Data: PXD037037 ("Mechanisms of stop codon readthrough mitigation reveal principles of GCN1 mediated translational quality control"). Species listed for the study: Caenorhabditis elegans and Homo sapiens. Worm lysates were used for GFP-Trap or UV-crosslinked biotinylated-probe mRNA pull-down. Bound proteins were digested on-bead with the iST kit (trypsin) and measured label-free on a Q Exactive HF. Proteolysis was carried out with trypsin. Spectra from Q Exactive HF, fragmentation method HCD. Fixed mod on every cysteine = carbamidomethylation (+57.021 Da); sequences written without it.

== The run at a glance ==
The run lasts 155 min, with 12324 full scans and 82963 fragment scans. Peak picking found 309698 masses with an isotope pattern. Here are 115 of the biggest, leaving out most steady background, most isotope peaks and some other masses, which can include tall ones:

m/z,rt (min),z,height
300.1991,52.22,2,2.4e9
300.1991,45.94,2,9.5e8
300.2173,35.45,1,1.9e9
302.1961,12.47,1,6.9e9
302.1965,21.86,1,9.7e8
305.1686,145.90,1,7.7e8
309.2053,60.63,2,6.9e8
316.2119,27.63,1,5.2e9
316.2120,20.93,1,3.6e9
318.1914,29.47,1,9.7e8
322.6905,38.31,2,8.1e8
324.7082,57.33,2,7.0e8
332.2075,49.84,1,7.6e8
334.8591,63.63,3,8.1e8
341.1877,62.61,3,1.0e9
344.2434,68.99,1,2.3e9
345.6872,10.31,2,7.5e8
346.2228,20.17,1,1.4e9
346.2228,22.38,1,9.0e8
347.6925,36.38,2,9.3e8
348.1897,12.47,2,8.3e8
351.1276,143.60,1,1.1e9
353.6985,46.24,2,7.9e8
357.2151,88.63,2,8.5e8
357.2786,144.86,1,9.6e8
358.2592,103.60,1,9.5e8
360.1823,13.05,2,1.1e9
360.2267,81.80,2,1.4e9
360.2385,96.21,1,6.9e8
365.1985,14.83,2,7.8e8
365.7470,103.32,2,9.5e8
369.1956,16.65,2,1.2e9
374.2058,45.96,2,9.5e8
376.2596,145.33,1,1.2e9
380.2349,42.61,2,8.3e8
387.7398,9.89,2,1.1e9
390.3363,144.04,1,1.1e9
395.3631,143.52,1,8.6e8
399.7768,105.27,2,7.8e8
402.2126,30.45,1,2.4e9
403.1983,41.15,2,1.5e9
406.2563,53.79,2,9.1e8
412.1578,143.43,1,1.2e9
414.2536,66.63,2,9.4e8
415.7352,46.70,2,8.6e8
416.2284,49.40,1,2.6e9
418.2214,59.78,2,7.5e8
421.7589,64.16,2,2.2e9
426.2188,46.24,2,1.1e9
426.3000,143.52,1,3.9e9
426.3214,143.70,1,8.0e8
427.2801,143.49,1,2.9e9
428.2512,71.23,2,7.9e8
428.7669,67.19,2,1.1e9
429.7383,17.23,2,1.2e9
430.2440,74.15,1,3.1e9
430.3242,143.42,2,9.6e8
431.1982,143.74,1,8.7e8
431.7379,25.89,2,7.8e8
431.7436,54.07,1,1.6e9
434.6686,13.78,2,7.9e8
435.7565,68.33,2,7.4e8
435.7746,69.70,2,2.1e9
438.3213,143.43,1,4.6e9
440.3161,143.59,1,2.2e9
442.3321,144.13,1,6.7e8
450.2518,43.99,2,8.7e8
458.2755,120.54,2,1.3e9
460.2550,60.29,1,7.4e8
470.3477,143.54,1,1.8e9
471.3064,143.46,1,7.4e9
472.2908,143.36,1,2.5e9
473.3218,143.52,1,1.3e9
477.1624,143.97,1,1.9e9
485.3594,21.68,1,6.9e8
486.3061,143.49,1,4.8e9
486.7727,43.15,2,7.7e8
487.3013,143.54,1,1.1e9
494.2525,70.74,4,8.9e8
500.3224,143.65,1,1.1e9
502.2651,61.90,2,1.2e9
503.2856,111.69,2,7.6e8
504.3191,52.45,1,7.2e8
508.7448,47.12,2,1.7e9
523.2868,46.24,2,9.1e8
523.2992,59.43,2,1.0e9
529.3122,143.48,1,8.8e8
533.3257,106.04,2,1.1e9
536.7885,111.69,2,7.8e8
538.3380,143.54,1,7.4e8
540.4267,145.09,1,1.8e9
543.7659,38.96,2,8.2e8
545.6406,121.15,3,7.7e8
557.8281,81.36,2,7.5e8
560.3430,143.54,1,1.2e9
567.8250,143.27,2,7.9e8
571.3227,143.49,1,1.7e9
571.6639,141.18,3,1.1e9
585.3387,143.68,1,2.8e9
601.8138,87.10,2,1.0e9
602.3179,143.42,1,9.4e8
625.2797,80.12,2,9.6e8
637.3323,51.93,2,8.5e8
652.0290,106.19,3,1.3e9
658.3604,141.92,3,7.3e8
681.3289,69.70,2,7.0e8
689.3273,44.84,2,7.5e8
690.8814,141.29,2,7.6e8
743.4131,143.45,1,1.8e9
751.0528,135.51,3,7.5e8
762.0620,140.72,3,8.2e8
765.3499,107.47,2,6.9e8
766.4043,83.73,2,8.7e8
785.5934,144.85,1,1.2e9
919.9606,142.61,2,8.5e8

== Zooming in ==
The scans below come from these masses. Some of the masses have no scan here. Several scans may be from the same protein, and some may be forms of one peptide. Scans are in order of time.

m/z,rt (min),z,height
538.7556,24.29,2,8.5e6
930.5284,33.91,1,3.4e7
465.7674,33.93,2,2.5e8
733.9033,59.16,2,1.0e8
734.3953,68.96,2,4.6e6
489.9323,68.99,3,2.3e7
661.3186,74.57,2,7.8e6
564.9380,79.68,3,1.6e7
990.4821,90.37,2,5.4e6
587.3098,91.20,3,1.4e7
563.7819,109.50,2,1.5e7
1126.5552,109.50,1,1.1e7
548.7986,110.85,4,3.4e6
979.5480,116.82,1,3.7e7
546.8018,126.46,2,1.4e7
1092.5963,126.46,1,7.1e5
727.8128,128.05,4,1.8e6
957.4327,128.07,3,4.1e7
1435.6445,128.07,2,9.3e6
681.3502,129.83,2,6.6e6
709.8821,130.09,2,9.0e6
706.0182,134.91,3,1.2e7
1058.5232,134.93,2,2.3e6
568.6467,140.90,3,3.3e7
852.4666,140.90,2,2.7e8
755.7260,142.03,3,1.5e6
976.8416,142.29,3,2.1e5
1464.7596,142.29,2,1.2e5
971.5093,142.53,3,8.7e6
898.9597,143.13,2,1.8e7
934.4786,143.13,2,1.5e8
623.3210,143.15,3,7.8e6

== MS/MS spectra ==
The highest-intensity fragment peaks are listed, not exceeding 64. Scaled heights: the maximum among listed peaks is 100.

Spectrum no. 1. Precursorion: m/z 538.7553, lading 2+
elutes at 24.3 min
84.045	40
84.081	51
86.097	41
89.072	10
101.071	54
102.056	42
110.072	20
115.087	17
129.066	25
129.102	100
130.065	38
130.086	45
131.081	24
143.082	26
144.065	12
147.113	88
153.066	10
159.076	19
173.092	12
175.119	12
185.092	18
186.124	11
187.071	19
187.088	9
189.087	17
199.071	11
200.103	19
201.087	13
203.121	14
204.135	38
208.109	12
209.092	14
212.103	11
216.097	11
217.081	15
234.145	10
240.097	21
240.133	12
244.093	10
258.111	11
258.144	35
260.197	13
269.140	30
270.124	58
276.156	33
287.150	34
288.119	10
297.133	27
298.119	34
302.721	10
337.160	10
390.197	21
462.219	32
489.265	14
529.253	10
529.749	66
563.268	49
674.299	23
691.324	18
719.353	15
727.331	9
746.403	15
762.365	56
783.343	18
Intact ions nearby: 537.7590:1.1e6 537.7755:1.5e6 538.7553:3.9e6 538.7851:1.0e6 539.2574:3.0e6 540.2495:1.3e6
Ranked matches:
#1 QWAQTGEEK: 99%
From: Vitellogenin-6 (vit-6, P18948)
Peak labels: y1-H2O = 129.102, y1 = 147.113, prec-H2O^2+ = 529.749, y7 = 762.365, a1 = 101.071, imm. K-NH3 = 84.081, y5 = 563.268, y1-NH3 = 130.086, imm. E = 102.056, imm. E-H2O = 84.045, y2-H2O = 258.144, b2-NH3 = 298.119, a2 = 287.150, y2 = 276.156, y4 = 462.219, b2-H2O = 297.133, y6-NH3 = 674.299, y6 = 691.324, b7-H2O = 783.343, y6-H2O^2+ = 337.160, internal TGE = 288.119

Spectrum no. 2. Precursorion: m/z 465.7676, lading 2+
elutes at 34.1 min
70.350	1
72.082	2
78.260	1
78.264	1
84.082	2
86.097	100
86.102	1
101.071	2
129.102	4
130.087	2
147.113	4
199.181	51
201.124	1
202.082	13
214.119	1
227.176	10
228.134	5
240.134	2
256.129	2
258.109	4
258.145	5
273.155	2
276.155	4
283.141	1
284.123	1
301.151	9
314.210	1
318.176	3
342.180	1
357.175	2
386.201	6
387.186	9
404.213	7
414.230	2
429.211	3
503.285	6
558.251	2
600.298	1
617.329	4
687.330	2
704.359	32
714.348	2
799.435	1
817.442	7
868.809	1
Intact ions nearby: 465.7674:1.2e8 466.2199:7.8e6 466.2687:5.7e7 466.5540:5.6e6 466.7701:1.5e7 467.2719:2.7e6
Ranked matches:
#1 LLSNVQEK: 99%
From: Vitellogenin-6 (vit-6, P18948)
Peak labels: imm. L/I = 86.097, a2 = 199.181, y6 = 704.359, internal SN = 202.082, b2 = 227.176, y3-NH3 = 387.186, internal SNV = 301.151, y3 = 404.213, y7 = 817.442, y3-H2O = 386.201, y4 = 503.285, y2-H2O = 258.145, internal VQ = 228.134, y1 = 147.113, y5 = 617.329, y2 = 276.155, y1-H2O = 129.102, internal QE = 258.109, internal SNVQ = 429.211, internal VQE = 357.175, imm. Q = 101.071, imm. K-NH3 = 84.082, y6-NH3 = 687.330, imm. V = 72.082, y1-NH3 = 130.087, y7-H2O = 799.435, b3 = 314.210, internal NVQ = 342.180, internal SNV-H2O = 283.141, y5-NH3 = 600.298, internal NV = 214.119, internal LS = 201.124

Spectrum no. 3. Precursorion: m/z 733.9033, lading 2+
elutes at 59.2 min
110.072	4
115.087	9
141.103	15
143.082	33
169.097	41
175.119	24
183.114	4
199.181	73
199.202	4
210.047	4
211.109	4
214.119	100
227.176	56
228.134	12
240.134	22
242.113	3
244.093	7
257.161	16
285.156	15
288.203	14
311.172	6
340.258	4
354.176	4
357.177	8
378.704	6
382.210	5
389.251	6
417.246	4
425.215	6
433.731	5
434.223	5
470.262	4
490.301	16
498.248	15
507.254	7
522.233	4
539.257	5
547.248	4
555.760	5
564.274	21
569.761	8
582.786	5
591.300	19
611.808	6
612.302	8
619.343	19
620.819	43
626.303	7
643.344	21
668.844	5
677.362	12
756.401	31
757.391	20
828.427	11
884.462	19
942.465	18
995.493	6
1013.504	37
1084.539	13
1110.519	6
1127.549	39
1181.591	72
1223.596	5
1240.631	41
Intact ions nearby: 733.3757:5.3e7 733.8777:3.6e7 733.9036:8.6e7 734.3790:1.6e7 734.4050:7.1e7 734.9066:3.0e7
Ranked matches:
#1 IILNEQHETTIR: 99%
From: Vitellogenin-6 (vit-6, P18948)
Peak labels: a2 = 199.181, b2 = 227.176, y10^2+ = 620.819, y10 = 1240.631, y9 = 1127.549, y8 = 1013.504, y6 = 756.401, y1 = 175.119, y9^2+ = 564.274, y7 = 884.462, y5 = 619.343, y4 = 490.301, y8-H2O^2+ = 498.248, y2 = 288.203, internal LN = 228.134, y11^2+ = 677.362, internal LNE = 357.177, y10-NH3^2+ = 612.302, internal NE = 244.093, y8^2+ = 507.254, y3 = 389.251, y6^2+ = 378.704, y10-H2O^2+ = 611.808, y8-H2O = 995.493, y9-NH3 = 1110.519, y9-NH3^2+ = 555.760, y10-NH3 = 1223.596, y7-NH3^2+ = 434.223, y11-NH3^2+ = 668.844, y7-H2O^2+ = 433.731, imm. H = 110.072, b3 = 340.258, internal ILNE = 470.262

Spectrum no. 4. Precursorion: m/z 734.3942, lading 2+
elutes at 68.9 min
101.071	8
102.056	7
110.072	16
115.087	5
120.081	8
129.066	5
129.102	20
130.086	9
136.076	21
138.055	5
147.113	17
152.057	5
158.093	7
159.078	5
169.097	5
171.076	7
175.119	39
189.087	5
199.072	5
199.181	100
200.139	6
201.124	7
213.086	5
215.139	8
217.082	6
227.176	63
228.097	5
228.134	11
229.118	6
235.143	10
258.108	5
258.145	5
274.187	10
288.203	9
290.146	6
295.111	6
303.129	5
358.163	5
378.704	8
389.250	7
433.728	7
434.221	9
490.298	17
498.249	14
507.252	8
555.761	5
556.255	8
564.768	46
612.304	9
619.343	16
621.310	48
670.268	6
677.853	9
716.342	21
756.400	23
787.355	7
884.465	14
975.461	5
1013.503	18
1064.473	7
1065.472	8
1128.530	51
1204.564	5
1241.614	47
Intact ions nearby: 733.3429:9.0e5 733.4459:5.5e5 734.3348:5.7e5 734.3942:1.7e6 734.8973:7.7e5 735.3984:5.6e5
Relative to scan 3, the neutral mass is about 0.98 Da heavier. Shared peaks include that scan's y3, y4, y5, y6, y6^2+, y7, y8 and y8^2+. Shifted by that mass, divided by the ion's charge: scan 3's y9 to 1128.530, y9^2+ to 564.768, y10 to 1241.614, y10^2+ to 621.310, y11^2+ to 677.853.
Ranked matches:
#1 IILN[Deamidated]EQHETTIR: 99%
From: Vitellogenin-6 (vit-6, P18948)
Peak labels: a2 = 199.181, b2 = 227.176, y9 = 1128.530, y10^2+ = 621.310, y10 = 1241.614, y9^2+ = 564.768, y1 = 175.119, y6 = 756.400, y8 = 1013.503, y4 = 490.298, y5 = 619.343, imm. H = 110.072, y8-H2O^2+ = 498.249, y7 = 884.465, y7-NH3^2+ = 434.221, y2 = 288.203, y10-H2O^2+ = 612.304, y11^2+ = 677.853, imm. Q = 101.071, y8^2+ = 507.252, y9-NH3^2+ = 556.255, internal TI = 215.139, y6^2+ = 378.704, y7-H2O^2+ = 433.728, y3 = 389.250, imm. E = 102.056, y1-NH3 = 158.093, internal LN[Deamidated]-CO = 201.124, internal LN[Deamidated] = 229.118, internal LN[Deamidated]E = 358.163, internal EQ = 258.108, y9-H2O^2+ = 555.761

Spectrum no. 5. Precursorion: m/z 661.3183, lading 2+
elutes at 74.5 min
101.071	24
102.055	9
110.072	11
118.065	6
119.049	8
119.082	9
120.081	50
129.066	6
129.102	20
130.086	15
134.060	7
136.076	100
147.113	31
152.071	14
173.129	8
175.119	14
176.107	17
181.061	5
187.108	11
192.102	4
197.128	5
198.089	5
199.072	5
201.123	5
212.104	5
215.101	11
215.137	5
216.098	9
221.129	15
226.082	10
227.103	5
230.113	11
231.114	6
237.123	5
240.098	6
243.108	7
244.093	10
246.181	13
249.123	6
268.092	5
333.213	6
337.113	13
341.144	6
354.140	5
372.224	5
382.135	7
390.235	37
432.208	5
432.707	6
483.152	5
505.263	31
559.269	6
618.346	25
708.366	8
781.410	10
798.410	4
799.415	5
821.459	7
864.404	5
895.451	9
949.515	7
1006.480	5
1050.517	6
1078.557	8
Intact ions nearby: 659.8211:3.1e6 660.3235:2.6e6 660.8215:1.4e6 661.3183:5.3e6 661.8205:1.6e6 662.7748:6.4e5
Ranked matches:
#1 QDEQIERFEK: 65%
#2 other: 35%
Peak labels: imm. F = 120.081, y1 = 147.113, a1 = 101.071, y1-H2O = 129.102, y1-NH3 = 130.086, b2-H2O = 226.082, b2 = 244.093, imm. E = 102.055, a2 = 216.098, y8 = 1078.557, y5 = 708.366, y7 = 949.515, y6 = 821.459

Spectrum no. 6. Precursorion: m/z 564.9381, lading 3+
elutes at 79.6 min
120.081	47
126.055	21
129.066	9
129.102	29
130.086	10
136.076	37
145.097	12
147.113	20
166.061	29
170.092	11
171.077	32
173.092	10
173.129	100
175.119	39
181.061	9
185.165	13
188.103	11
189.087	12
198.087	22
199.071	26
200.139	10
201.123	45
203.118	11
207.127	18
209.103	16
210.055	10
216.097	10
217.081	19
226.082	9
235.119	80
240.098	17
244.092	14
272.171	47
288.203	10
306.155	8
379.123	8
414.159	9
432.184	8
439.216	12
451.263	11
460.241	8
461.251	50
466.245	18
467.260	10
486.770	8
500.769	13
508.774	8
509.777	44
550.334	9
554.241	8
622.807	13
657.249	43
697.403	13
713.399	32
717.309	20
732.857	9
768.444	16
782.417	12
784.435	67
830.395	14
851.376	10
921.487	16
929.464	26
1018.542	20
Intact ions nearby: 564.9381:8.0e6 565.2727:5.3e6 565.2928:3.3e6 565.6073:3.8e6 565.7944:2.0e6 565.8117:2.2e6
Ranked matches:
#1 QSSEQDPH[Oxidation]AFVYIR: 65%
#2 other: 35%
From: Vitellogenin-6 (vit-6, P18948), if the peptide is right
Peak labels: y7^2+ = 461.251, imm. F = 120.081, y8^2+ = 509.777, b6-H2O = 657.249, y1 = 175.119, imm. Y = 136.076, b2-NH3 = 199.071, b2-H2O = 198.087, y8 = 1018.542, y7 = 921.487, y6 = 768.444, y10-NH3^2+ = 622.807, y5 = 697.403, y3 = 451.263, a2 = 188.103, b2 = 216.097, y2 = 288.203, y4 = 550.334, b4-H2O = 414.159

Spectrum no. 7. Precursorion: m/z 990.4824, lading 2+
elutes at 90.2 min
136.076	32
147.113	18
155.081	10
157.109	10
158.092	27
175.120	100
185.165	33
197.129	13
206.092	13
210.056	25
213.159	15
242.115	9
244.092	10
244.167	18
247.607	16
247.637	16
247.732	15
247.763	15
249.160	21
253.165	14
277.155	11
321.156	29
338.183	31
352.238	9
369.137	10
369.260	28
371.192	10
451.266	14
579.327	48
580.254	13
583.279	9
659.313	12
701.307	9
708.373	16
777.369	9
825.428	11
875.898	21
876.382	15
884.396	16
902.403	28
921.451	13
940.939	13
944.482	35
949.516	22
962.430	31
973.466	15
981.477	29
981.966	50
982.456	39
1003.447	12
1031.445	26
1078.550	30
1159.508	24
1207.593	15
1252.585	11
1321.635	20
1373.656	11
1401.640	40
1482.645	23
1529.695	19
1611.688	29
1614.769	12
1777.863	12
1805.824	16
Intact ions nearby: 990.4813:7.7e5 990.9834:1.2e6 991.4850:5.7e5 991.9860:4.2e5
Ranked matches:
#1 VLRECN[Deamidated]EEQLEQIYR: 65%
#2 other: 35%
From: Vitellogenin-6 (vit-6, P18948), if the peptide is right
Peak labels: y1 = 175.120, prec-NH3^2+ = 981.966, y4 = 579.327, b11 = 1401.640, a2 = 185.165, imm. Y = 136.076, y2 = 338.183, y8 = 1078.550, y12 = 1611.688, prec-H2O^2+ = 981.477, y2-NH3 = 321.156, b3 = 369.260, b7 = 902.403, y1-NH3 = 158.092, b8 = 1031.445, b9 = 1159.508, y11 = 1482.645, y7 = 949.516, internal IY-CO = 249.160, y13-NH3^2+ = 875.898, b12 = 1529.695, y13^2+ = 884.396, b14 = 1805.824, y5 = 708.373, y9 = 1207.593, b2 = 213.159, y3 = 451.266, b9^2+ = 580.254, y14^2+ = 940.939, a8 = 1003.447, internal IY = 277.155, internal EQL = 371.192, y1-H2O = 157.109, b11^2+ = 701.307, b3-NH3 = 352.238

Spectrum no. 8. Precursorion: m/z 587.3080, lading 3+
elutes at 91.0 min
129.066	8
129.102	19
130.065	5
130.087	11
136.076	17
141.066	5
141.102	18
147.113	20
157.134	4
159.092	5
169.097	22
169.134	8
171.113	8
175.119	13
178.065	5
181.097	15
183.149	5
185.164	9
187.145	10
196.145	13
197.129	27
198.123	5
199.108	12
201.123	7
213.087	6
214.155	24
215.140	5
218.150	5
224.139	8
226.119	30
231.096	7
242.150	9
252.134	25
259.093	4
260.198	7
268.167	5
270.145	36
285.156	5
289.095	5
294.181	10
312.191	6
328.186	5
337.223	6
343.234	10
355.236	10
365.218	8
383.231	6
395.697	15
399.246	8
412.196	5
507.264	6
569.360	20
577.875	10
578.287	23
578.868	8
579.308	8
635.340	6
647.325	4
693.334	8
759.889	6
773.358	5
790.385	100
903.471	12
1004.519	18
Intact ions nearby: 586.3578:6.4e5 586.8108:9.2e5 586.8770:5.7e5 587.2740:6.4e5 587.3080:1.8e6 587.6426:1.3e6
Ranked matches:
#1 QLPQWTENKVEM[Oxidation]IK: 90%
From: Vitellogenin-6 (vit-6, P18948)
Peak labels: a2 = 214.155, y1 = 147.113, y1-H2O = 129.102, y1-NH3 = 130.087, y3-CH4SO = 343.234, b2 = 242.150, b2-H2O = 224.139, y2 = 260.198, y5 = 635.340, y12^2+ = 759.889, imm. W = 159.092, y10^2+ = 647.325

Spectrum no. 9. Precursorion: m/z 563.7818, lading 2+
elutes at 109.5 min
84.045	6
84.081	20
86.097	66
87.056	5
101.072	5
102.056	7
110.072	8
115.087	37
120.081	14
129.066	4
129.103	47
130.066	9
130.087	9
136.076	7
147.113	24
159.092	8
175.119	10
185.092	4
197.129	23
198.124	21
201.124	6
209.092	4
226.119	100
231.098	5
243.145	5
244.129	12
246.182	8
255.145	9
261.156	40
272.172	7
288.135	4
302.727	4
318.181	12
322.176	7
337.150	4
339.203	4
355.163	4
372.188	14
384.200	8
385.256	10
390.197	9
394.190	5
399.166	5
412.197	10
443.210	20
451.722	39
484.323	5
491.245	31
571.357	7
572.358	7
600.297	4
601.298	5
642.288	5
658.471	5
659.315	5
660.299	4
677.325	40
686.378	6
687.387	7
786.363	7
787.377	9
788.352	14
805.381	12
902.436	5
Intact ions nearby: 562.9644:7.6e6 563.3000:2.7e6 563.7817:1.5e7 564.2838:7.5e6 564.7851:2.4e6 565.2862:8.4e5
Ranked matches:
#1 [Gln->pyro-Glu]-QLPQWTENK: 99%
From: Vitellogenin-6 (vit-6, P18948)
Peak labels: internal PQ = 226.119, imm. L/I = 86.097, y1-H2O = 129.103, y2 = 261.156, y5 = 677.325, y7^2+ = 451.722, y4 = 491.245, y1 = 147.113, a2 = 197.129, internal PQ-CO = 198.124, imm. K-NH3 = 84.081, y7-NH3^2+ = 443.210, y6-NH3 = 788.352, y3-H2O = 372.188, y6 = 805.381, y2-NH3 = 244.129, internal PQW = 412.197, y1-NH3 = 130.087, y3 = 390.197, y6-H2O = 787.377, imm. W = 159.092, imm. E = 102.056, b3 = 322.176, a1 = 84.045, internal TE = 231.098, y2-H2O = 243.145, y6-H2O^2+ = 394.190, y5-H2O = 659.315, imm. Q = 101.072, y7 = 902.436, internal PQWTE = 642.288, imm. N = 87.056, y5-NH3 = 660.299, internal LPQ = 339.203, internal WT = 288.135
Probable second peptide in the scan: KGDGEIEGLTDSVLPR (3+, m/z 562.63): y1 = 175.119, y2 = 272.172, y3 = 385.256, y4 = 484.323, y5 = 571.357, b6 = 600.297, y6 = 686.378, b8 = 786.363

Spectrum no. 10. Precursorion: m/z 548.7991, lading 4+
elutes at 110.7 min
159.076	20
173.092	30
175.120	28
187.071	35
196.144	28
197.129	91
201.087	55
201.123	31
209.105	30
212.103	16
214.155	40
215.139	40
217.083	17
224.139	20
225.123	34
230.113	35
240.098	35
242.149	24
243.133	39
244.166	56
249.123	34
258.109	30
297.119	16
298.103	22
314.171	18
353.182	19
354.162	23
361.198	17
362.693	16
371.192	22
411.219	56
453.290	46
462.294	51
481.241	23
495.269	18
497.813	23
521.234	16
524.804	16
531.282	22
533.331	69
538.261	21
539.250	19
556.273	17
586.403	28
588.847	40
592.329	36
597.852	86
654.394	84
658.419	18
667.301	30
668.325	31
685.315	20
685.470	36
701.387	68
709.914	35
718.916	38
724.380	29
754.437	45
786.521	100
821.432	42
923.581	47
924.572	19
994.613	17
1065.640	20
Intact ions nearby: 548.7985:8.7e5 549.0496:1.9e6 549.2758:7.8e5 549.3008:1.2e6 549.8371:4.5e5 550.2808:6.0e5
Ranked matches:
#1 QIEQGEAELEAAHTVARIVK: 99%
From: Vitellogenin-6 (vit-6, P18948)
Peak labels: y7 = 786.521, y11^2+ = 597.852, y12^2+ = 654.394, y10^2+ = 533.331, internal EA = 201.087, y8^2+ = 462.294, y8 = 923.581, y8-H2O^2+ = 453.290, y14^2+ = 754.437, y11-H2O^2+ = 588.847, a2 = 214.155, internal IE-CO = 215.139, internal IE = 243.133, y13^2+ = 718.916, y6 = 685.470, internal GE = 187.071, internal EQ-CO = 230.113, y13-H2O^2+ = 709.914, internal EQ-H2O = 240.098, b2-NH3 = 225.123, internal TV = 201.123, internal EA-CO = 173.092, internal AH = 209.105, b6-H2O = 667.301, internal EQ = 258.109, y5 = 586.403, b2 = 242.149, b4-H2O = 481.241, y9^2+ = 497.813, b3 = 371.192, b5-H2O = 538.261, internal GE-CO = 159.076, b2-H2O = 224.139, b6 = 685.315, b3-H2O = 353.182, b5-NH3 = 539.250, internal AEL = 314.171, y9 = 994.613, b5 = 556.273

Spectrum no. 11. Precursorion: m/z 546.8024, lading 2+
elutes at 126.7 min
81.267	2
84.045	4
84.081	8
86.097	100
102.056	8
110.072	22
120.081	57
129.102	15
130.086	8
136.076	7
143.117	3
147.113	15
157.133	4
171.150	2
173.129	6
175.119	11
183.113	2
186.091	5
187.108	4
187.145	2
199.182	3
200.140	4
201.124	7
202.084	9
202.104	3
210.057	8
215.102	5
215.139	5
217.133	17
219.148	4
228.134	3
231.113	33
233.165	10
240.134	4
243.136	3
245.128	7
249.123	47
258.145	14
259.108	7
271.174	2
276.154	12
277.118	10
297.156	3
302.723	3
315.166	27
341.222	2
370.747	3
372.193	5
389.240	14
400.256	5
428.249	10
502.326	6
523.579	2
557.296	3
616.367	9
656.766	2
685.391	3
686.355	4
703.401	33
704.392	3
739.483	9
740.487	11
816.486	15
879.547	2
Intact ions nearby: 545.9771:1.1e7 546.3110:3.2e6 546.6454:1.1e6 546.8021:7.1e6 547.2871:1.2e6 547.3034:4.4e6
Ranked matches:
#1 EFLSNLLEK: 99%
From: Vitellogenin-6 (vit-6, P18948)
Peak labels: imm. L/I = 86.097, imm. F = 120.081, a2 = 249.123, y6 = 703.401, internal LSN = 315.166, y1 = 147.113, y1-H2O = 129.102, y7 = 816.486, y3 = 389.240, y2-H2O = 258.145, y2 = 276.154, b2 = 277.118, internal LSNL = 428.249, y5 = 616.367, internal SN = 202.084, a1 = 102.056, y1-NH3 = 130.086, imm. K-NH3 = 84.081, b2-H2O = 259.108, internal LS = 201.124, y4 = 502.326, internal LS-CO = 173.129, internal LE-CO = 215.139, b3-H2O = 372.193, internal NL-CO = 200.140, b6-H2O = 686.355, imm. E-H2O = 84.045, internal LSN-H2O = 297.156, internal LE = 243.136, internal NL = 228.134, y6-H2O = 685.391, internal LS-H2O = 183.113

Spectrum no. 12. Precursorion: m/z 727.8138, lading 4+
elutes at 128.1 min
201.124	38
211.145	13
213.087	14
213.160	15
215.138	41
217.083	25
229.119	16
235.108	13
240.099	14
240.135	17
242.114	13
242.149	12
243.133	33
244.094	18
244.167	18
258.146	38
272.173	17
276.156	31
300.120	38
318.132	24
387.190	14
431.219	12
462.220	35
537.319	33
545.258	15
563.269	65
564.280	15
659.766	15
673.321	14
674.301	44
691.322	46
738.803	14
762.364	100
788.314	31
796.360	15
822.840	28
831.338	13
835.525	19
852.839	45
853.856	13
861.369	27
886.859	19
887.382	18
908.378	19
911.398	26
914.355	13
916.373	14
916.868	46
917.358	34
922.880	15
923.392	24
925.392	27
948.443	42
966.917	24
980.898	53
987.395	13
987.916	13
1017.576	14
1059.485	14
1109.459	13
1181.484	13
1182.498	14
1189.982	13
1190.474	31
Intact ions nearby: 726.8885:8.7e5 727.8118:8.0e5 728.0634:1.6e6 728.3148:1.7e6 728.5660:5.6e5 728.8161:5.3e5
Ranked matches:
#1 TSELVYNQESEWAEQQWAQTGEEK + a calcium ion in place of two protons (+37.947 Da) (site open): 40%
#2 other: 60%
From: Vitellogenin-6 (vit-6, P18948), if the peptide is right
Peak labels: y7 = 762.364, y5 = 563.269, y6 = 691.322, y6-NH3 = 674.301, y8 = 948.443, y2-H2O = 258.146, b3-H2O = 300.120, y4 = 462.220, y19^2+ iso1 = 1190.474, y2 = 276.156, b3 = 318.132, y5-H2O = 545.258, y15^2+ = 922.880, y9-NH3 = 1059.485, y3-H2O = 387.190, y6-H2O = 673.321, y15-NH3^2+ = 914.355, y19^2+ = 1189.982, y16^2+ = 987.395, y19-NH3^2+ = 1181.484, b4 = 431.219

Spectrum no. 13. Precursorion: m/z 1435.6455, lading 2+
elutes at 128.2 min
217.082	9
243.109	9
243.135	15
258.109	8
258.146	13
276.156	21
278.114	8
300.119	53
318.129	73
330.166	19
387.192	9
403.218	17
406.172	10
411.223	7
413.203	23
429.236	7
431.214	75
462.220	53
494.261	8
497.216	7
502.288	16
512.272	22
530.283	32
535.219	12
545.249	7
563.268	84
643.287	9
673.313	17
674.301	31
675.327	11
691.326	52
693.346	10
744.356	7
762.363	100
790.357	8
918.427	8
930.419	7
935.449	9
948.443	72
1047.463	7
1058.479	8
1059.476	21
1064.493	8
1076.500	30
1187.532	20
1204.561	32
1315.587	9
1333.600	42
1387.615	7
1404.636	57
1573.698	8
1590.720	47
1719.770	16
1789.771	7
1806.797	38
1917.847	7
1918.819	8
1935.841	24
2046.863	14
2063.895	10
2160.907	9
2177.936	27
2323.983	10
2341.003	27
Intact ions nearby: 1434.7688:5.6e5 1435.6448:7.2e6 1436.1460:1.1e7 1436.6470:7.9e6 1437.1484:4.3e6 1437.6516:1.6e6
Relative to scan 1, the neutral mass is about 1793.78 Da heavier. Recurring here: that scan's y2, y4, y5, y6 and y7.
Ranked matches:
#1 TSELVYNQESEWAEQQWAQTGEEK: 99%
From: Vitellogenin-6 (vit-6, P18948)
Peak labels: y7 = 762.363, y5 = 563.268, b4 = 431.214, b3 = 318.129, y8 = 948.443, y12 = 1404.636, b3-H2O = 300.119, y4 = 462.220, y6 = 691.326, y13 = 1590.720, y11 = 1333.600, y15 = 1806.797, b5 = 530.283, y10 = 1204.561, y6-NH3 = 674.301, y9 = 1076.500, y18 = 2177.936, y19 = 2341.003, y16 = 1935.841, b4-H2O = 413.203, b5-H2O = 512.272, y2 = 276.156, y9-NH3 = 1059.476, y10-NH3 = 1187.532, internal SEL = 330.166, a4 = 403.218, y6-H2O = 673.313, a5 = 502.288, y14 = 1719.770, internal EL = 243.135, y17-NH3 = 2046.863, y2-H2O = 258.146, internal YNQE = 535.219, y17 = 2063.895, b6 = 693.346, internal YNQ = 406.172, y19-NH3 = 2323.983, y11-H2O = 1315.587, y3-H2O = 387.192, internal SE = 217.082, internal NQ = 243.109, b8 = 935.449, y18-NH3 = 2160.907, b8-NH3 = 918.427, y13-NH3 = 1573.698, internal YN = 278.114, b7-NH3 = 790.357, b9 = 1064.493, y16-NH3 = 1918.819, internal QE = 258.109, y12-NH3 = 1387.615, y7-H2O = 744.356, b9-NH3 = 1047.463, y15-NH3 = 1789.771, internal SELV = 429.236

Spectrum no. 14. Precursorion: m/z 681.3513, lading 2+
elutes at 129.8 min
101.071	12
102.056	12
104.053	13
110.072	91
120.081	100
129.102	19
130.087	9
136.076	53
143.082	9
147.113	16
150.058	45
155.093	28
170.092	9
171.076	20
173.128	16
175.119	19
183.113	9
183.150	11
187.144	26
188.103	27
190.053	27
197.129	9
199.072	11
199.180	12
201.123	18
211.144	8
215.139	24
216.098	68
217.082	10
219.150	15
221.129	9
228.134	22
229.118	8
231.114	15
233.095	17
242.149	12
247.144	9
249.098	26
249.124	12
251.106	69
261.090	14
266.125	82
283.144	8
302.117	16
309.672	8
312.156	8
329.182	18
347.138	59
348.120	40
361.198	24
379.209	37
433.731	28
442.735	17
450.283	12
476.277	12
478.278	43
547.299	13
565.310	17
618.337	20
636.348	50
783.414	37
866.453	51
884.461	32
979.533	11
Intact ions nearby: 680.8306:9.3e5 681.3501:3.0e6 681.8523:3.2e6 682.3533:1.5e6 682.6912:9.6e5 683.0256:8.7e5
Ranked matches:
#1 HQLVSAFTLNTM: 99%
From: Vitellogenin-6 (vit-6, P18948)
Peak labels: imm. F = 120.081, imm. H = 110.072, b2 = 266.125, y2 = 251.106, internal NT = 216.098, y3-H2O = 347.138, b8-H2O = 866.453, b6 = 636.348, y1 = 150.058, b4 = 478.278, y3-NH3 = 348.120, b7 = 783.414, b3 = 379.209, b8 = 884.461, b8-H2O^2+ = 433.731, internal NT-CO = 188.103, b2-NH3 = 249.098, internal TL-CO = 187.144, internal TL = 215.139, b3-H2O = 361.198, internal LN = 228.134, b6-H2O = 618.337, internal TLN = 329.182, y2-H2O = 233.095, b8^2+ = 442.735, b5 = 565.310, internal FT-H2O = 231.114, b5-H2O = 547.299, imm. M = 104.053, internal QL = 242.149, internal FT = 249.124, imm. Q = 101.071, a4 = 450.283, b9-H2O = 979.533, internal TL-H2O = 197.129, internal FT-CO = 221.129, b6-H2O^2+ = 309.672

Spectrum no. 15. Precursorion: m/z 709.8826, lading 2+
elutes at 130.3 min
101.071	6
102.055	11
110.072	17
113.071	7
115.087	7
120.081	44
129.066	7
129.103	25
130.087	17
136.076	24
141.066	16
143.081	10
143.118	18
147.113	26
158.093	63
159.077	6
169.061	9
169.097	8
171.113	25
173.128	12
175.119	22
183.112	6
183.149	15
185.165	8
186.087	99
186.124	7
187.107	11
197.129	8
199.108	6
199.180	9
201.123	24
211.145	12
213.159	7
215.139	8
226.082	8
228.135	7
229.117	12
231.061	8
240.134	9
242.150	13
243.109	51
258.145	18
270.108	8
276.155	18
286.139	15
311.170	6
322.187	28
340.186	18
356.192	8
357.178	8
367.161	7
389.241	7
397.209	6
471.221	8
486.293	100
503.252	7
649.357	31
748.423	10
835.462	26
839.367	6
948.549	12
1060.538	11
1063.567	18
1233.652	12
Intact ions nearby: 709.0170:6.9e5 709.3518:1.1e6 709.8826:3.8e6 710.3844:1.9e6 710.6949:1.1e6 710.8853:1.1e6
Ranked matches:
#1 NAGLDLSVYPLEK: 99%
From: Vitellogenin-6 (vit-6, P18948)
Peak labels: y4 = 486.293, b2 = 186.087, a2 = 158.093, b3 = 243.109, y5 = 649.357, y7 = 835.462, y1 = 147.113, y1-H2O = 129.103, internal GL = 171.113, internal LS = 201.123, imm. Y = 136.076, y9 = 1063.567, y2-H2O = 258.145, y2 = 276.155, internal GL-CO = 143.118, internal PLE = 340.186, y1-NH3 = 130.087, internal GLD = 286.139, internal PL-CO = 183.149, internal AGL = 242.150, internal LD = 229.117, internal PL = 211.145, y8 = 948.549, internal LS-CO = 173.128, internal SV = 187.107, imm. E = 102.055, y6 = 748.423, b2-NH3 = 169.061, b3-NH3 = 226.082, b4 = 356.192, b5 = 471.221, internal AGLD = 357.178, internal SV-H2O = 169.097, y3 = 389.241, internal AG = 129.066, internal YPLE = 503.252, internal AG-CO = 101.071, internal LS-H2O = 183.112

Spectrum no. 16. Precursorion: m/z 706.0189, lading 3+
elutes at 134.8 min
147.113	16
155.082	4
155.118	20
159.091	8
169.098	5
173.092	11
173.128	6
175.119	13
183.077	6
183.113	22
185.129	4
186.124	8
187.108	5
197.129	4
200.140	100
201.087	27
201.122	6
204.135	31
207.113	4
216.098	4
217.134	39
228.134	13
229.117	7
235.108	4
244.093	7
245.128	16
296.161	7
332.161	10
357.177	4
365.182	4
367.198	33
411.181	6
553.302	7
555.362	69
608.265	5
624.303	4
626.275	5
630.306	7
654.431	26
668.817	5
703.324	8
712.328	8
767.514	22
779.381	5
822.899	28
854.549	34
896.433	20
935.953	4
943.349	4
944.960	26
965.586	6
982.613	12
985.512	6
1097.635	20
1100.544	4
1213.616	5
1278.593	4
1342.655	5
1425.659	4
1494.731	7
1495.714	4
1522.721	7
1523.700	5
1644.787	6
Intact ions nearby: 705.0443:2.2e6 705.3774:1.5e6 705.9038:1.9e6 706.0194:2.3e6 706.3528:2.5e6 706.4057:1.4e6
Ranked matches:
#1 NIPFSSQEIDRFESVYGK: 99%
From: Vitellogenin-6 (vit-6, P18948)
Peak labels: a2 = 200.140, y3 = 367.198, y2 = 204.135, y14^2+ = 822.899, y16^2+ = 944.960, y15^2+ = 896.433, y1 = 147.113, b2 = 228.134, internal PFS = 332.161, y2-H2O = 186.124, y16^3+ = 630.306, y5 = 553.302, y14 = 1644.787, y8 = 985.512, y2-NH3 = 187.108, y10 = 1213.616, y13^2+ = 779.381, y11 = 1342.655, y9 = 1100.544, y16-H2O^2+ = 935.953

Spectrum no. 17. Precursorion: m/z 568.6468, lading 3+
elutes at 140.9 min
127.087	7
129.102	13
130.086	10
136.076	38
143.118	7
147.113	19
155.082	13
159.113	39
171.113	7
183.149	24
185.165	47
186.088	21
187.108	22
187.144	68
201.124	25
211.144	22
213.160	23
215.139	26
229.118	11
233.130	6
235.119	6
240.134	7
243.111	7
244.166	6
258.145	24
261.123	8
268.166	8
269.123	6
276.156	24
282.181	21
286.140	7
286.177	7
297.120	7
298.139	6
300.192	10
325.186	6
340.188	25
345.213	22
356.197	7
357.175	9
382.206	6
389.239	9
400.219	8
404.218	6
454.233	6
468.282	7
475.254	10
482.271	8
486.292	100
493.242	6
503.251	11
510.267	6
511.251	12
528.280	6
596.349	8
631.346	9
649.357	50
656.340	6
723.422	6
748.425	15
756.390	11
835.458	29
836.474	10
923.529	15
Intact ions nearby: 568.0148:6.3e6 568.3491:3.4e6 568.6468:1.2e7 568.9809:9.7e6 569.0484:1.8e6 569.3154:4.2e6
Against scan 15, the neutral mass is about 285.17 Da heavier. The peaks in common include scan 15's y1, y2, y3, y4, y5, y6 and y7. Moved by the same mass: scan 15's b3 to 528.280 (b6 here), b5 to 756.390 (b8 here).
Ranked matches:
#1 TLANAGLDLSVYPLEK: 99%
From: Vitellogenin-6 (vit-6, P18948)
Peak labels: y4 = 486.292, a2 = 187.144, y5 = 649.357, internal SV-CO = 159.113, imm. Y = 136.076, y7 = 835.458, b2 = 215.139, internal PLE = 340.188, internal LS = 201.124, y2-H2O = 258.145, internal PL-CO = 183.149, y2 = 276.156, internal SV = 187.108, internal PL = 211.144, internal LSV-H2O = 282.181, internal AN = 186.088, y1 = 147.113, y6 = 748.425, y1-H2O = 129.102, b6-NH3 = 511.251, internal YPLE = 503.251, b8 = 756.390, internal LD = 229.118, internal LSV = 300.192, y1-NH3 = 130.086, y3 = 389.239, y5-H2O = 631.346, internal AGLD = 357.175, internal YP = 261.123, b3-H2O = 268.166, b4 = 400.219, internal NAG = 243.111, y4-H2O = 468.282, internal GL-CO = 143.118, internal GL = 171.113, internal GLD = 286.140, b3 = 286.177, b4-H2O = 382.206, b5-NH3 = 454.233, y5^2+ = 325.186, b6 = 528.280, b6-H2O = 510.267, internal YP-CO = 233.130

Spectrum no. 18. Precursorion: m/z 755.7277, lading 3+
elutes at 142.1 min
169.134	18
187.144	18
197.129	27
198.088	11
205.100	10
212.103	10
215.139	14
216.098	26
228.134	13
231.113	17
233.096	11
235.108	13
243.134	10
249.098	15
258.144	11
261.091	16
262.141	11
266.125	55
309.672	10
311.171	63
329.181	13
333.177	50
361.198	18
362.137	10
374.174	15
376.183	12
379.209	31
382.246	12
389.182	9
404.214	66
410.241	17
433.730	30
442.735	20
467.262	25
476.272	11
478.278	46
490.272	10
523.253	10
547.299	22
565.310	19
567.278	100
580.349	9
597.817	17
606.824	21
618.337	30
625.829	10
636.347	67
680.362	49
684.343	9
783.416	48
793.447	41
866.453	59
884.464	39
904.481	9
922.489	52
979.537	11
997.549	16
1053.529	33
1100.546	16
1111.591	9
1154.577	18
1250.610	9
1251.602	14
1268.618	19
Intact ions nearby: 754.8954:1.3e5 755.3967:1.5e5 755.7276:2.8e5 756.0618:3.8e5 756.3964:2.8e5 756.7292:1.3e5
Compared with scan 14, the neutral mass is about 903.47 Da heavier. Recurring here: that scan's b2, b3, b4, b5, b6, b7, b8 and b8^2+. Moved by the same mass: scan 14's y1 to 1053.529 (y9 here), y2 to 1154.577 (y10 here).
Ranked matches:
#1 HQLVSAFTLNTMELIYAGEK: 99%
From: Vitellogenin-6 (vit-6, P18948)
Peak labels: y5 = 567.278, b6 = 636.347, y4 = 404.214, internal TLN-H2O = 311.171, b8-H2O = 866.453, b2 = 266.125, y8 = 922.489, y3 = 333.177, y6 = 680.362, b7 = 783.416, b4 = 478.278, y7 = 793.447, b8 = 884.464, y9 = 1053.529, b3 = 379.209, b8-H2O^2+ = 433.730, b6-H2O = 618.337, internal TL-H2O = 197.129, internal NT = 216.098, b5-H2O = 547.299, b11^2+ = 606.824, b8^2+ = 442.735, b5 = 565.310, y11 = 1268.618, b3-H2O = 361.198, internal TL-CO = 187.144, y10 = 1154.577, b11-H2O^2+ = 597.817, internal ME = 261.091, b9 = 997.549, b2-NH3 = 249.098, internal MEL = 374.174, y11-NH3 = 1251.602, internal TL = 215.139, internal LN = 228.134, internal YA = 235.108, internal TLN = 329.181, internal TM = 233.096, b9-H2O = 979.537, y2-H2O = 258.144, internal NT-H2O = 198.088, internal EL = 243.134, b6-H2O^2+ = 309.672, internal TME = 362.137, b9-H2O^2+ = 490.272, internal TM-CO = 205.100, b10 = 1111.591, y11-H2O = 1250.610, y8-H2O = 904.481

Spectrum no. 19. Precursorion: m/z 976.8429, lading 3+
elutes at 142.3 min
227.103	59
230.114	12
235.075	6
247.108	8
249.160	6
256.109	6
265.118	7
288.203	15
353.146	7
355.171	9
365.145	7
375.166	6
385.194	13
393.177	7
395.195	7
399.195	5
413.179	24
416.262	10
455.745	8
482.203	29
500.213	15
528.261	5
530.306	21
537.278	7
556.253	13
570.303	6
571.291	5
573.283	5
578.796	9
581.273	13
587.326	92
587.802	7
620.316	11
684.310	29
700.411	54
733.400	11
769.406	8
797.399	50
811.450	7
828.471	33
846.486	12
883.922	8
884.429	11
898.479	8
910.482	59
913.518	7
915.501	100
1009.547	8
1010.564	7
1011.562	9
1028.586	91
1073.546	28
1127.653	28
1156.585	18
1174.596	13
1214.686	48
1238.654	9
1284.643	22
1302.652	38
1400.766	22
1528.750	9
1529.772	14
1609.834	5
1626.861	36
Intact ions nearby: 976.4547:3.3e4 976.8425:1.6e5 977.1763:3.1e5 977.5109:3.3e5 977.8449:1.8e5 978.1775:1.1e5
Ranked matches:
#1 M[Oxidation]SALHQIIYTQPEWSVLSQIGNQLR: 99%
From: Vitellogenin-6 (vit-6, P18948)
Peak labels: y8 = 915.501, y5 = 587.326, y9 = 1028.586, internal PE = 227.103, b8 = 910.482, y6 = 700.411, b7 = 797.399, y11 = 1214.686, b11 = 1302.652, y14 = 1626.861, y7 = 828.471, b6 = 684.310, b9 = 1073.546, y10 = 1127.653, internal PEW = 413.179, y12 = 1400.766, b11-H2O = 1284.643, y4 = 530.306, b10-H2O = 1156.585, internal PEWS = 500.213, y2 = 288.203, b10 = 1174.596, b5 = 556.253, internal TQ = 230.114, b8-CH4SO = 846.486, b6-CH4SO = 620.316, b7-CH4SO = 733.400, y3 = 416.262, b11-CH4SO = 1238.654, b13 = 1528.750, y9-NH3 = 1011.562, b10-H2O^2+ = 578.796, y8-NH3 = 898.479, a7 = 769.406, b8^2+ = 455.745, b9-CH4SO = 1009.547, internal YT-H2O = 247.108, y7-NH3 = 811.450, b9^2+ = 537.278, b10^2+ = 587.802, internal YTQ = 393.177, internal YT = 265.118, y5-NH3 = 570.303, b2 = 235.075, internal YTQ-H2O = 375.166, y14-NH3 = 1609.834, a5 = 528.261

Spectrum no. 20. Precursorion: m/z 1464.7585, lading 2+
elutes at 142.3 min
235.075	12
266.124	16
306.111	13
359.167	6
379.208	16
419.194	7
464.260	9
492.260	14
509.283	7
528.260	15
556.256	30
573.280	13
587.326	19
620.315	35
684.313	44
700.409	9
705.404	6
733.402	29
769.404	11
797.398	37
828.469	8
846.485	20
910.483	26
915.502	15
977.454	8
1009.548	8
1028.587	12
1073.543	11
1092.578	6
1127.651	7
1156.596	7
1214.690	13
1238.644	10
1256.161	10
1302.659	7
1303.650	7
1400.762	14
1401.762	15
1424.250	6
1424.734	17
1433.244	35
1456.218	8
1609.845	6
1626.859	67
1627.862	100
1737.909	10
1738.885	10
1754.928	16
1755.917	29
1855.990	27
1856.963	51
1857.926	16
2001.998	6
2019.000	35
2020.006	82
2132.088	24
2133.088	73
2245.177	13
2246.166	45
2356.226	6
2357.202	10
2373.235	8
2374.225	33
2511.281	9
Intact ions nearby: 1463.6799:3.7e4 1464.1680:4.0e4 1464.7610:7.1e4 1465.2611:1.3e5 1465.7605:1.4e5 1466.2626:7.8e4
Same neutral mass as scan 19, in a different charge state and at about the same time. The peaks in common include scan 19's y6, y7, y8, y9, y10, y11, y12 and y14.
Ranked matches:
#1 M[Oxidation]SALHQIIYTQPEWSVLSQIGNQLR: 99%
From: Vitellogenin-6 (vit-6, P18948)
Peak labels: y14 iso1 = 1627.862, y14 = 1626.859, b6 = 684.313, b7 = 797.398, b6-CH4SO = 620.315, b5 = 556.256, y15 iso1 = 1755.917, b7-CH4SO = 733.402, y16 = 1855.990, b8 = 910.483, y18 = 2132.088, b8-CH4SO = 846.485, y5 = 587.326, internal LHQ = 379.208, y15 = 1754.928, y12 iso1 = 1401.762, a5 = 528.260, y8 = 915.502, b5-CH4SO = 492.260, y12 = 1400.762, y19 = 2245.177, y11 = 1214.690, b3 = 306.111, y9 = 1028.587, b2 = 235.075, a7 = 769.404, b9 = 1073.543, y15-NH3 = 1737.909, y6 = 700.409, b9-CH4SO = 1009.548, y20 = 2373.235, y7 = 828.469, b4 = 419.194, b11 = 1302.659, b10-H2O = 1156.596, y10 = 1127.651, y20-NH3 = 2356.226, y17-NH3 = 2001.998, y14-NH3 = 1609.845

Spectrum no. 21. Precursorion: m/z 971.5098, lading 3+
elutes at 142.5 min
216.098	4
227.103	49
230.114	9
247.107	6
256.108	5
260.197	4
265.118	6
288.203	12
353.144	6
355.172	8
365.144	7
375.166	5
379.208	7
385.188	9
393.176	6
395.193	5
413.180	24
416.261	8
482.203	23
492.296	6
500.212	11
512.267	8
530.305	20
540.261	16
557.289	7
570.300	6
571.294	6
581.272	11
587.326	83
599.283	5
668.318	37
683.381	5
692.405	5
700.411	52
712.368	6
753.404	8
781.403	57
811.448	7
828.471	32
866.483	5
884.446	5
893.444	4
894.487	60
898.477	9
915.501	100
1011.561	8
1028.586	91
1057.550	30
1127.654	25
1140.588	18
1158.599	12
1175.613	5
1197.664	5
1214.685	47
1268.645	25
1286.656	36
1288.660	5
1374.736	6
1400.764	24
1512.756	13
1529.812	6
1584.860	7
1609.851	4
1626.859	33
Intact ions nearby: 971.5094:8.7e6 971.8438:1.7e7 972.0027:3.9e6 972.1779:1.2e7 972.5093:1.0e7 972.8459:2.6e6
Compared with scan 20, this peptide measures about 15.99 Da lighter. Recurring here: scan 20's y6, y7, y8, y9, y10, y11, y12 and y14. Shifted by that mass: scan 20's b5 to 540.261, b6 to 668.318, b7 to 781.403, b8 to 894.487, b9 to 1057.550.
Ranked matches:
#1 MSALHQIIYTQPEWSVLSQIGNQLR: 99%
From: Vitellogenin-6 (vit-6, P18948)
Peak labels: y8 = 915.501, y9 = 1028.586, y5 = 587.326, b8 = 894.487, b7 = 781.403, y6 = 700.411, internal PE = 227.103, y11 = 1214.685, b6 = 668.318, b11 = 1286.656, y14 = 1626.859, y7 = 828.471, b9 = 1057.550, b11-H2O = 1268.645, y10 = 1127.654, y12 = 1400.764, internal PEW = 413.180, y4 = 530.305, b10-H2O = 1140.588, b5 = 540.261, b13 = 1512.756, b10 = 1158.599, y2 = 288.203, internal PEWS = 500.212, y8-NH3 = 898.477, b4-H2O = 385.188, internal TQ = 230.114, a7 = 753.404, y3 = 416.261, y9-NH3 = 1011.561, a5 = 512.267, y7-NH3 = 811.448, internal LHQ = 379.208, internal LHQI = 492.296, b10-NH3^2+ = 571.294, internal PEWSVL = 712.368, y13 = 1529.812, y5-NH3 = 570.300, internal YTQ = 393.176, internal YT = 265.118, internal YT-H2O = 247.107, internal YTQ-H2O = 375.166, internal PEWSV = 599.283, y6-NH3 = 683.381, y11-NH3 = 1197.664, internal SQ = 216.098, b15^2+ = 893.444

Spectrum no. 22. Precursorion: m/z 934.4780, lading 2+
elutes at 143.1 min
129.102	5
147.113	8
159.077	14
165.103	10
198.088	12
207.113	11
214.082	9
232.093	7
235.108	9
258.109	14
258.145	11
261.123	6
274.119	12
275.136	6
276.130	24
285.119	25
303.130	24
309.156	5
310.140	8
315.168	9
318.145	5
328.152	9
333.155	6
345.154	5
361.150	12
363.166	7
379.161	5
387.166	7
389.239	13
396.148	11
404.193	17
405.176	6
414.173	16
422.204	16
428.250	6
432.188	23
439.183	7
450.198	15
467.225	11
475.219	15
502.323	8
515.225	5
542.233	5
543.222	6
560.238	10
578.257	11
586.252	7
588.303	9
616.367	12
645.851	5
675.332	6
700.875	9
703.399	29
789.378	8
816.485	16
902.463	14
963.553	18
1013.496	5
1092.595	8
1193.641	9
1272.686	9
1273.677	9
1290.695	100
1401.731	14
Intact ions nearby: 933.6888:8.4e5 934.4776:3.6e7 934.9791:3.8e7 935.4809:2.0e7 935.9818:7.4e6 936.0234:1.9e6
Compared with scan 11, the neutral mass is about 775.35 Da heavier. Recurring here: that scan's y1, y3, y4, y5, y6 and y7.
Ranked matches:
#1 ASGSFQPTEFLSNLLEK: 99%
From: Vitellogenin-6 (vit-6, P18948)
Peak labels: y11 = 1290.695, y6 = 703.399, b4-H2O = 285.119, b4 = 303.130, b5-H2O = 432.188, y8 = 963.553, a5 = 422.204, y7 = 816.485, b5 = 450.198, internal PTEF = 475.219, y12-NH3 = 1401.731, b2 = 159.077, y3 = 389.239, b3-H2O = 198.088, y5 = 616.367, internal SF-CO = 207.113, y2-H2O = 258.145, b6 = 578.257, internal SGS-H2O = 214.082, y11-NH3 = 1273.677, y10 = 1193.641, y12-H2O^2+ = 700.875, y11-H2O = 1272.686, internal SF = 235.108, internal PTEFL = 588.303, internal LSN = 315.168, internal PTE = 328.152, y9 = 1092.595, y4 = 502.323, y1 = 147.113, internal PTE-H2O = 310.140, internal SFQ = 363.166, internal SGS = 232.093, a4 = 275.136, internal PTEFLS = 675.332, internal LSNL = 428.250, y1-H2O = 129.102, internal SGSF = 379.161, y11^2+ = 645.851, internal SFQ-H2O = 345.154

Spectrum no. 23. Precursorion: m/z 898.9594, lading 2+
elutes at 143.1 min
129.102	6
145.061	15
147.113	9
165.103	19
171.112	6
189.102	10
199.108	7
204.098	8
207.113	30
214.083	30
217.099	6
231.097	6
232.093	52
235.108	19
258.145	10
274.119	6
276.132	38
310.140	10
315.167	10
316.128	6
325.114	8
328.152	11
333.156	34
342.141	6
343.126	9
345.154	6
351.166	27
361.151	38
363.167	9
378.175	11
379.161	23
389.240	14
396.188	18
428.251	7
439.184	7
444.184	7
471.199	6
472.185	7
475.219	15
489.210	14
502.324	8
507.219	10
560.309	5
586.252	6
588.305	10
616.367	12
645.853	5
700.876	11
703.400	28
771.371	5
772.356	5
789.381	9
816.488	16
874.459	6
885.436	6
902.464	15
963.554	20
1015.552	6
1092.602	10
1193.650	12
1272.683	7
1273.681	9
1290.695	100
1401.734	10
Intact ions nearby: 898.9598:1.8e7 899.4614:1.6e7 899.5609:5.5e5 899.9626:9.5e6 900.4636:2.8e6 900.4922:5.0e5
Compared with scan 22, the neutral mass is about 71.04 Da lighter. The two peak together, so the shorter may have broken off the longer in the ion source. The peaks in common include scan 22's y5, y6, y7, y8, y9, y10, y11 and y11^2+. Moved by the same mass: scan 22's b4 to 232.093 (b3 here), b5 to 379.161 (b4 here), b6 to 507.219 (b5 here).
Ranked matches:
#1 SGSFQPTEFLSNLLEK: 99%
From: Vitellogenin-6 (vit-6, P18948)
Peak labels: y11 = 1290.695, b3 = 232.093, b4-H2O = 361.151, internal SF-CO = 207.113, b3-H2O = 214.083, y6 = 703.400, a4 = 351.166, b4 = 379.161, y8 = 963.554, internal SF = 235.108, y7 = 816.488, internal PTEF = 475.219, b2 = 145.061, b5-H2O = 489.210, y3 = 389.240, y5 = 616.367, y10 = 1193.650, internal PTE = 328.152, y12-H2O^2+ = 700.876, internal PTEFL = 588.305, y2-H2O = 258.145, internal PTE-H2O = 310.140, y12-NH3 = 1401.734, internal LSN = 315.167, b5 = 507.219, y9 = 1092.602, y11-H2O iso1 = 1273.681, y1 = 147.113, internal SFQ = 363.167, y4 = 502.324, a3 = 204.098, internal PT = 199.108, y11-H2O = 1272.683, internal LSNL = 428.251, internal SFQ-H2O = 345.154, internal PT-CO = 171.112, internal TE = 231.097, y1-H2O = 129.102, internal SF-H2O = 217.099, y11^2+ = 645.853

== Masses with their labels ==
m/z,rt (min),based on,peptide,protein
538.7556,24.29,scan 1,QWAQTGEEK,vit-6
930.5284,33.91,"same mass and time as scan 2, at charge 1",LLSNVQEK,vit-6
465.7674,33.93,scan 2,LLSNVQEK,vit-6
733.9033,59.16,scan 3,IILNEQHETTIR,vit-6
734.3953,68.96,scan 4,IILN[Deamidated]EQHETTIR,vit-6
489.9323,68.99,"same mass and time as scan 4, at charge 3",IILN[Deamidated]EQHETTIR,vit-6
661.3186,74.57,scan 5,QDEQIERFEK (uncertain),-
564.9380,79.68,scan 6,QSSEQDPH[Oxidation]AFVYIR (uncertain),"vit-6, if the peptide is right"
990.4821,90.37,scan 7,VLRECN[Deamidated]EEQLEQIYR (uncertain),"vit-6, if the peptide is right"
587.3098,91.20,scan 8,QLPQWTENKVEM[Oxidation]IK,vit-6
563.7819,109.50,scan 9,[Gln->pyro-Glu]-QLPQWTENK,vit-6
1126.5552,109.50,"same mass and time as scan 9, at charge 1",[Gln->pyro-Glu]-QLPQWTENK,vit-6
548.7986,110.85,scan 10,QIEQGEAELEAAHTVARIVK,vit-6
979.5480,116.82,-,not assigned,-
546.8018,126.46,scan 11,EFLSNLLEK,vit-6
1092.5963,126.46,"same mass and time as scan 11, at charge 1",EFLSNLLEK,vit-6
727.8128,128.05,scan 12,"TSELVYNQESEWAEQQWAQTGEEK and a calcium ion in place of two protons (+37.947 Da), position not fixed by the fragments (only a guess)","vit-6, if the peptide is right"
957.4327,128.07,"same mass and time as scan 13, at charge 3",TSELVYNQESEWAEQQWAQTGEEK,vit-6
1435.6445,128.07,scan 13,TSELVYNQESEWAEQQWAQTGEEK,vit-6
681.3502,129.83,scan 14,HQLVSAFTLNTM,vit-6
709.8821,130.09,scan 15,NAGLDLSVYPLEK,vit-6
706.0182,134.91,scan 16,NIPFSSQEIDRFESVYGK,vit-6
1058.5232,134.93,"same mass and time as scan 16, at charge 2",NIPFSSQEIDRFESVYGK,vit-6
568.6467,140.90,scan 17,TLANAGLDLSVYPLEK,vit-6
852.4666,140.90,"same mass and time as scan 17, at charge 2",TLANAGLDLSVYPLEK,vit-6
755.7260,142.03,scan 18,HQLVSAFTLNTMELIYAGEK,vit-6
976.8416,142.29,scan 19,M[Oxidation]SALHQIIYTQPEWSVLSQIGNQLR,vit-6
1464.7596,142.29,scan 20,M[Oxidation]SALHQIIYTQPEWSVLSQIGNQLR,vit-6
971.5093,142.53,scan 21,MSALHQIIYTQPEWSVLSQIGNQLR,vit-6
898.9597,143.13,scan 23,SGSFQPTEFLSNLLEK,vit-6
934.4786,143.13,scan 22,ASGSFQPTEFLSNLLEK,vit-6
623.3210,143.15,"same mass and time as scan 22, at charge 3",ASGSFQPTEFLSNLLEK,vit-6

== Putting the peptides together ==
- Scans 1, 2, 3, 4, 8, 9, 10, 11, 13, 14, 15, 16, 17, 18, 19, 20, 21, 22 and 23: 16 peptides of Vitellogenin-6 (vit-6, P18948). These scans cover residues 280-299, 311-334, 338-351, 360-379, 542-569, 606-630, 669-686, 749-756 and 768-784 of its 1651 residues. Scans 6, 7 and 12 may belong here too.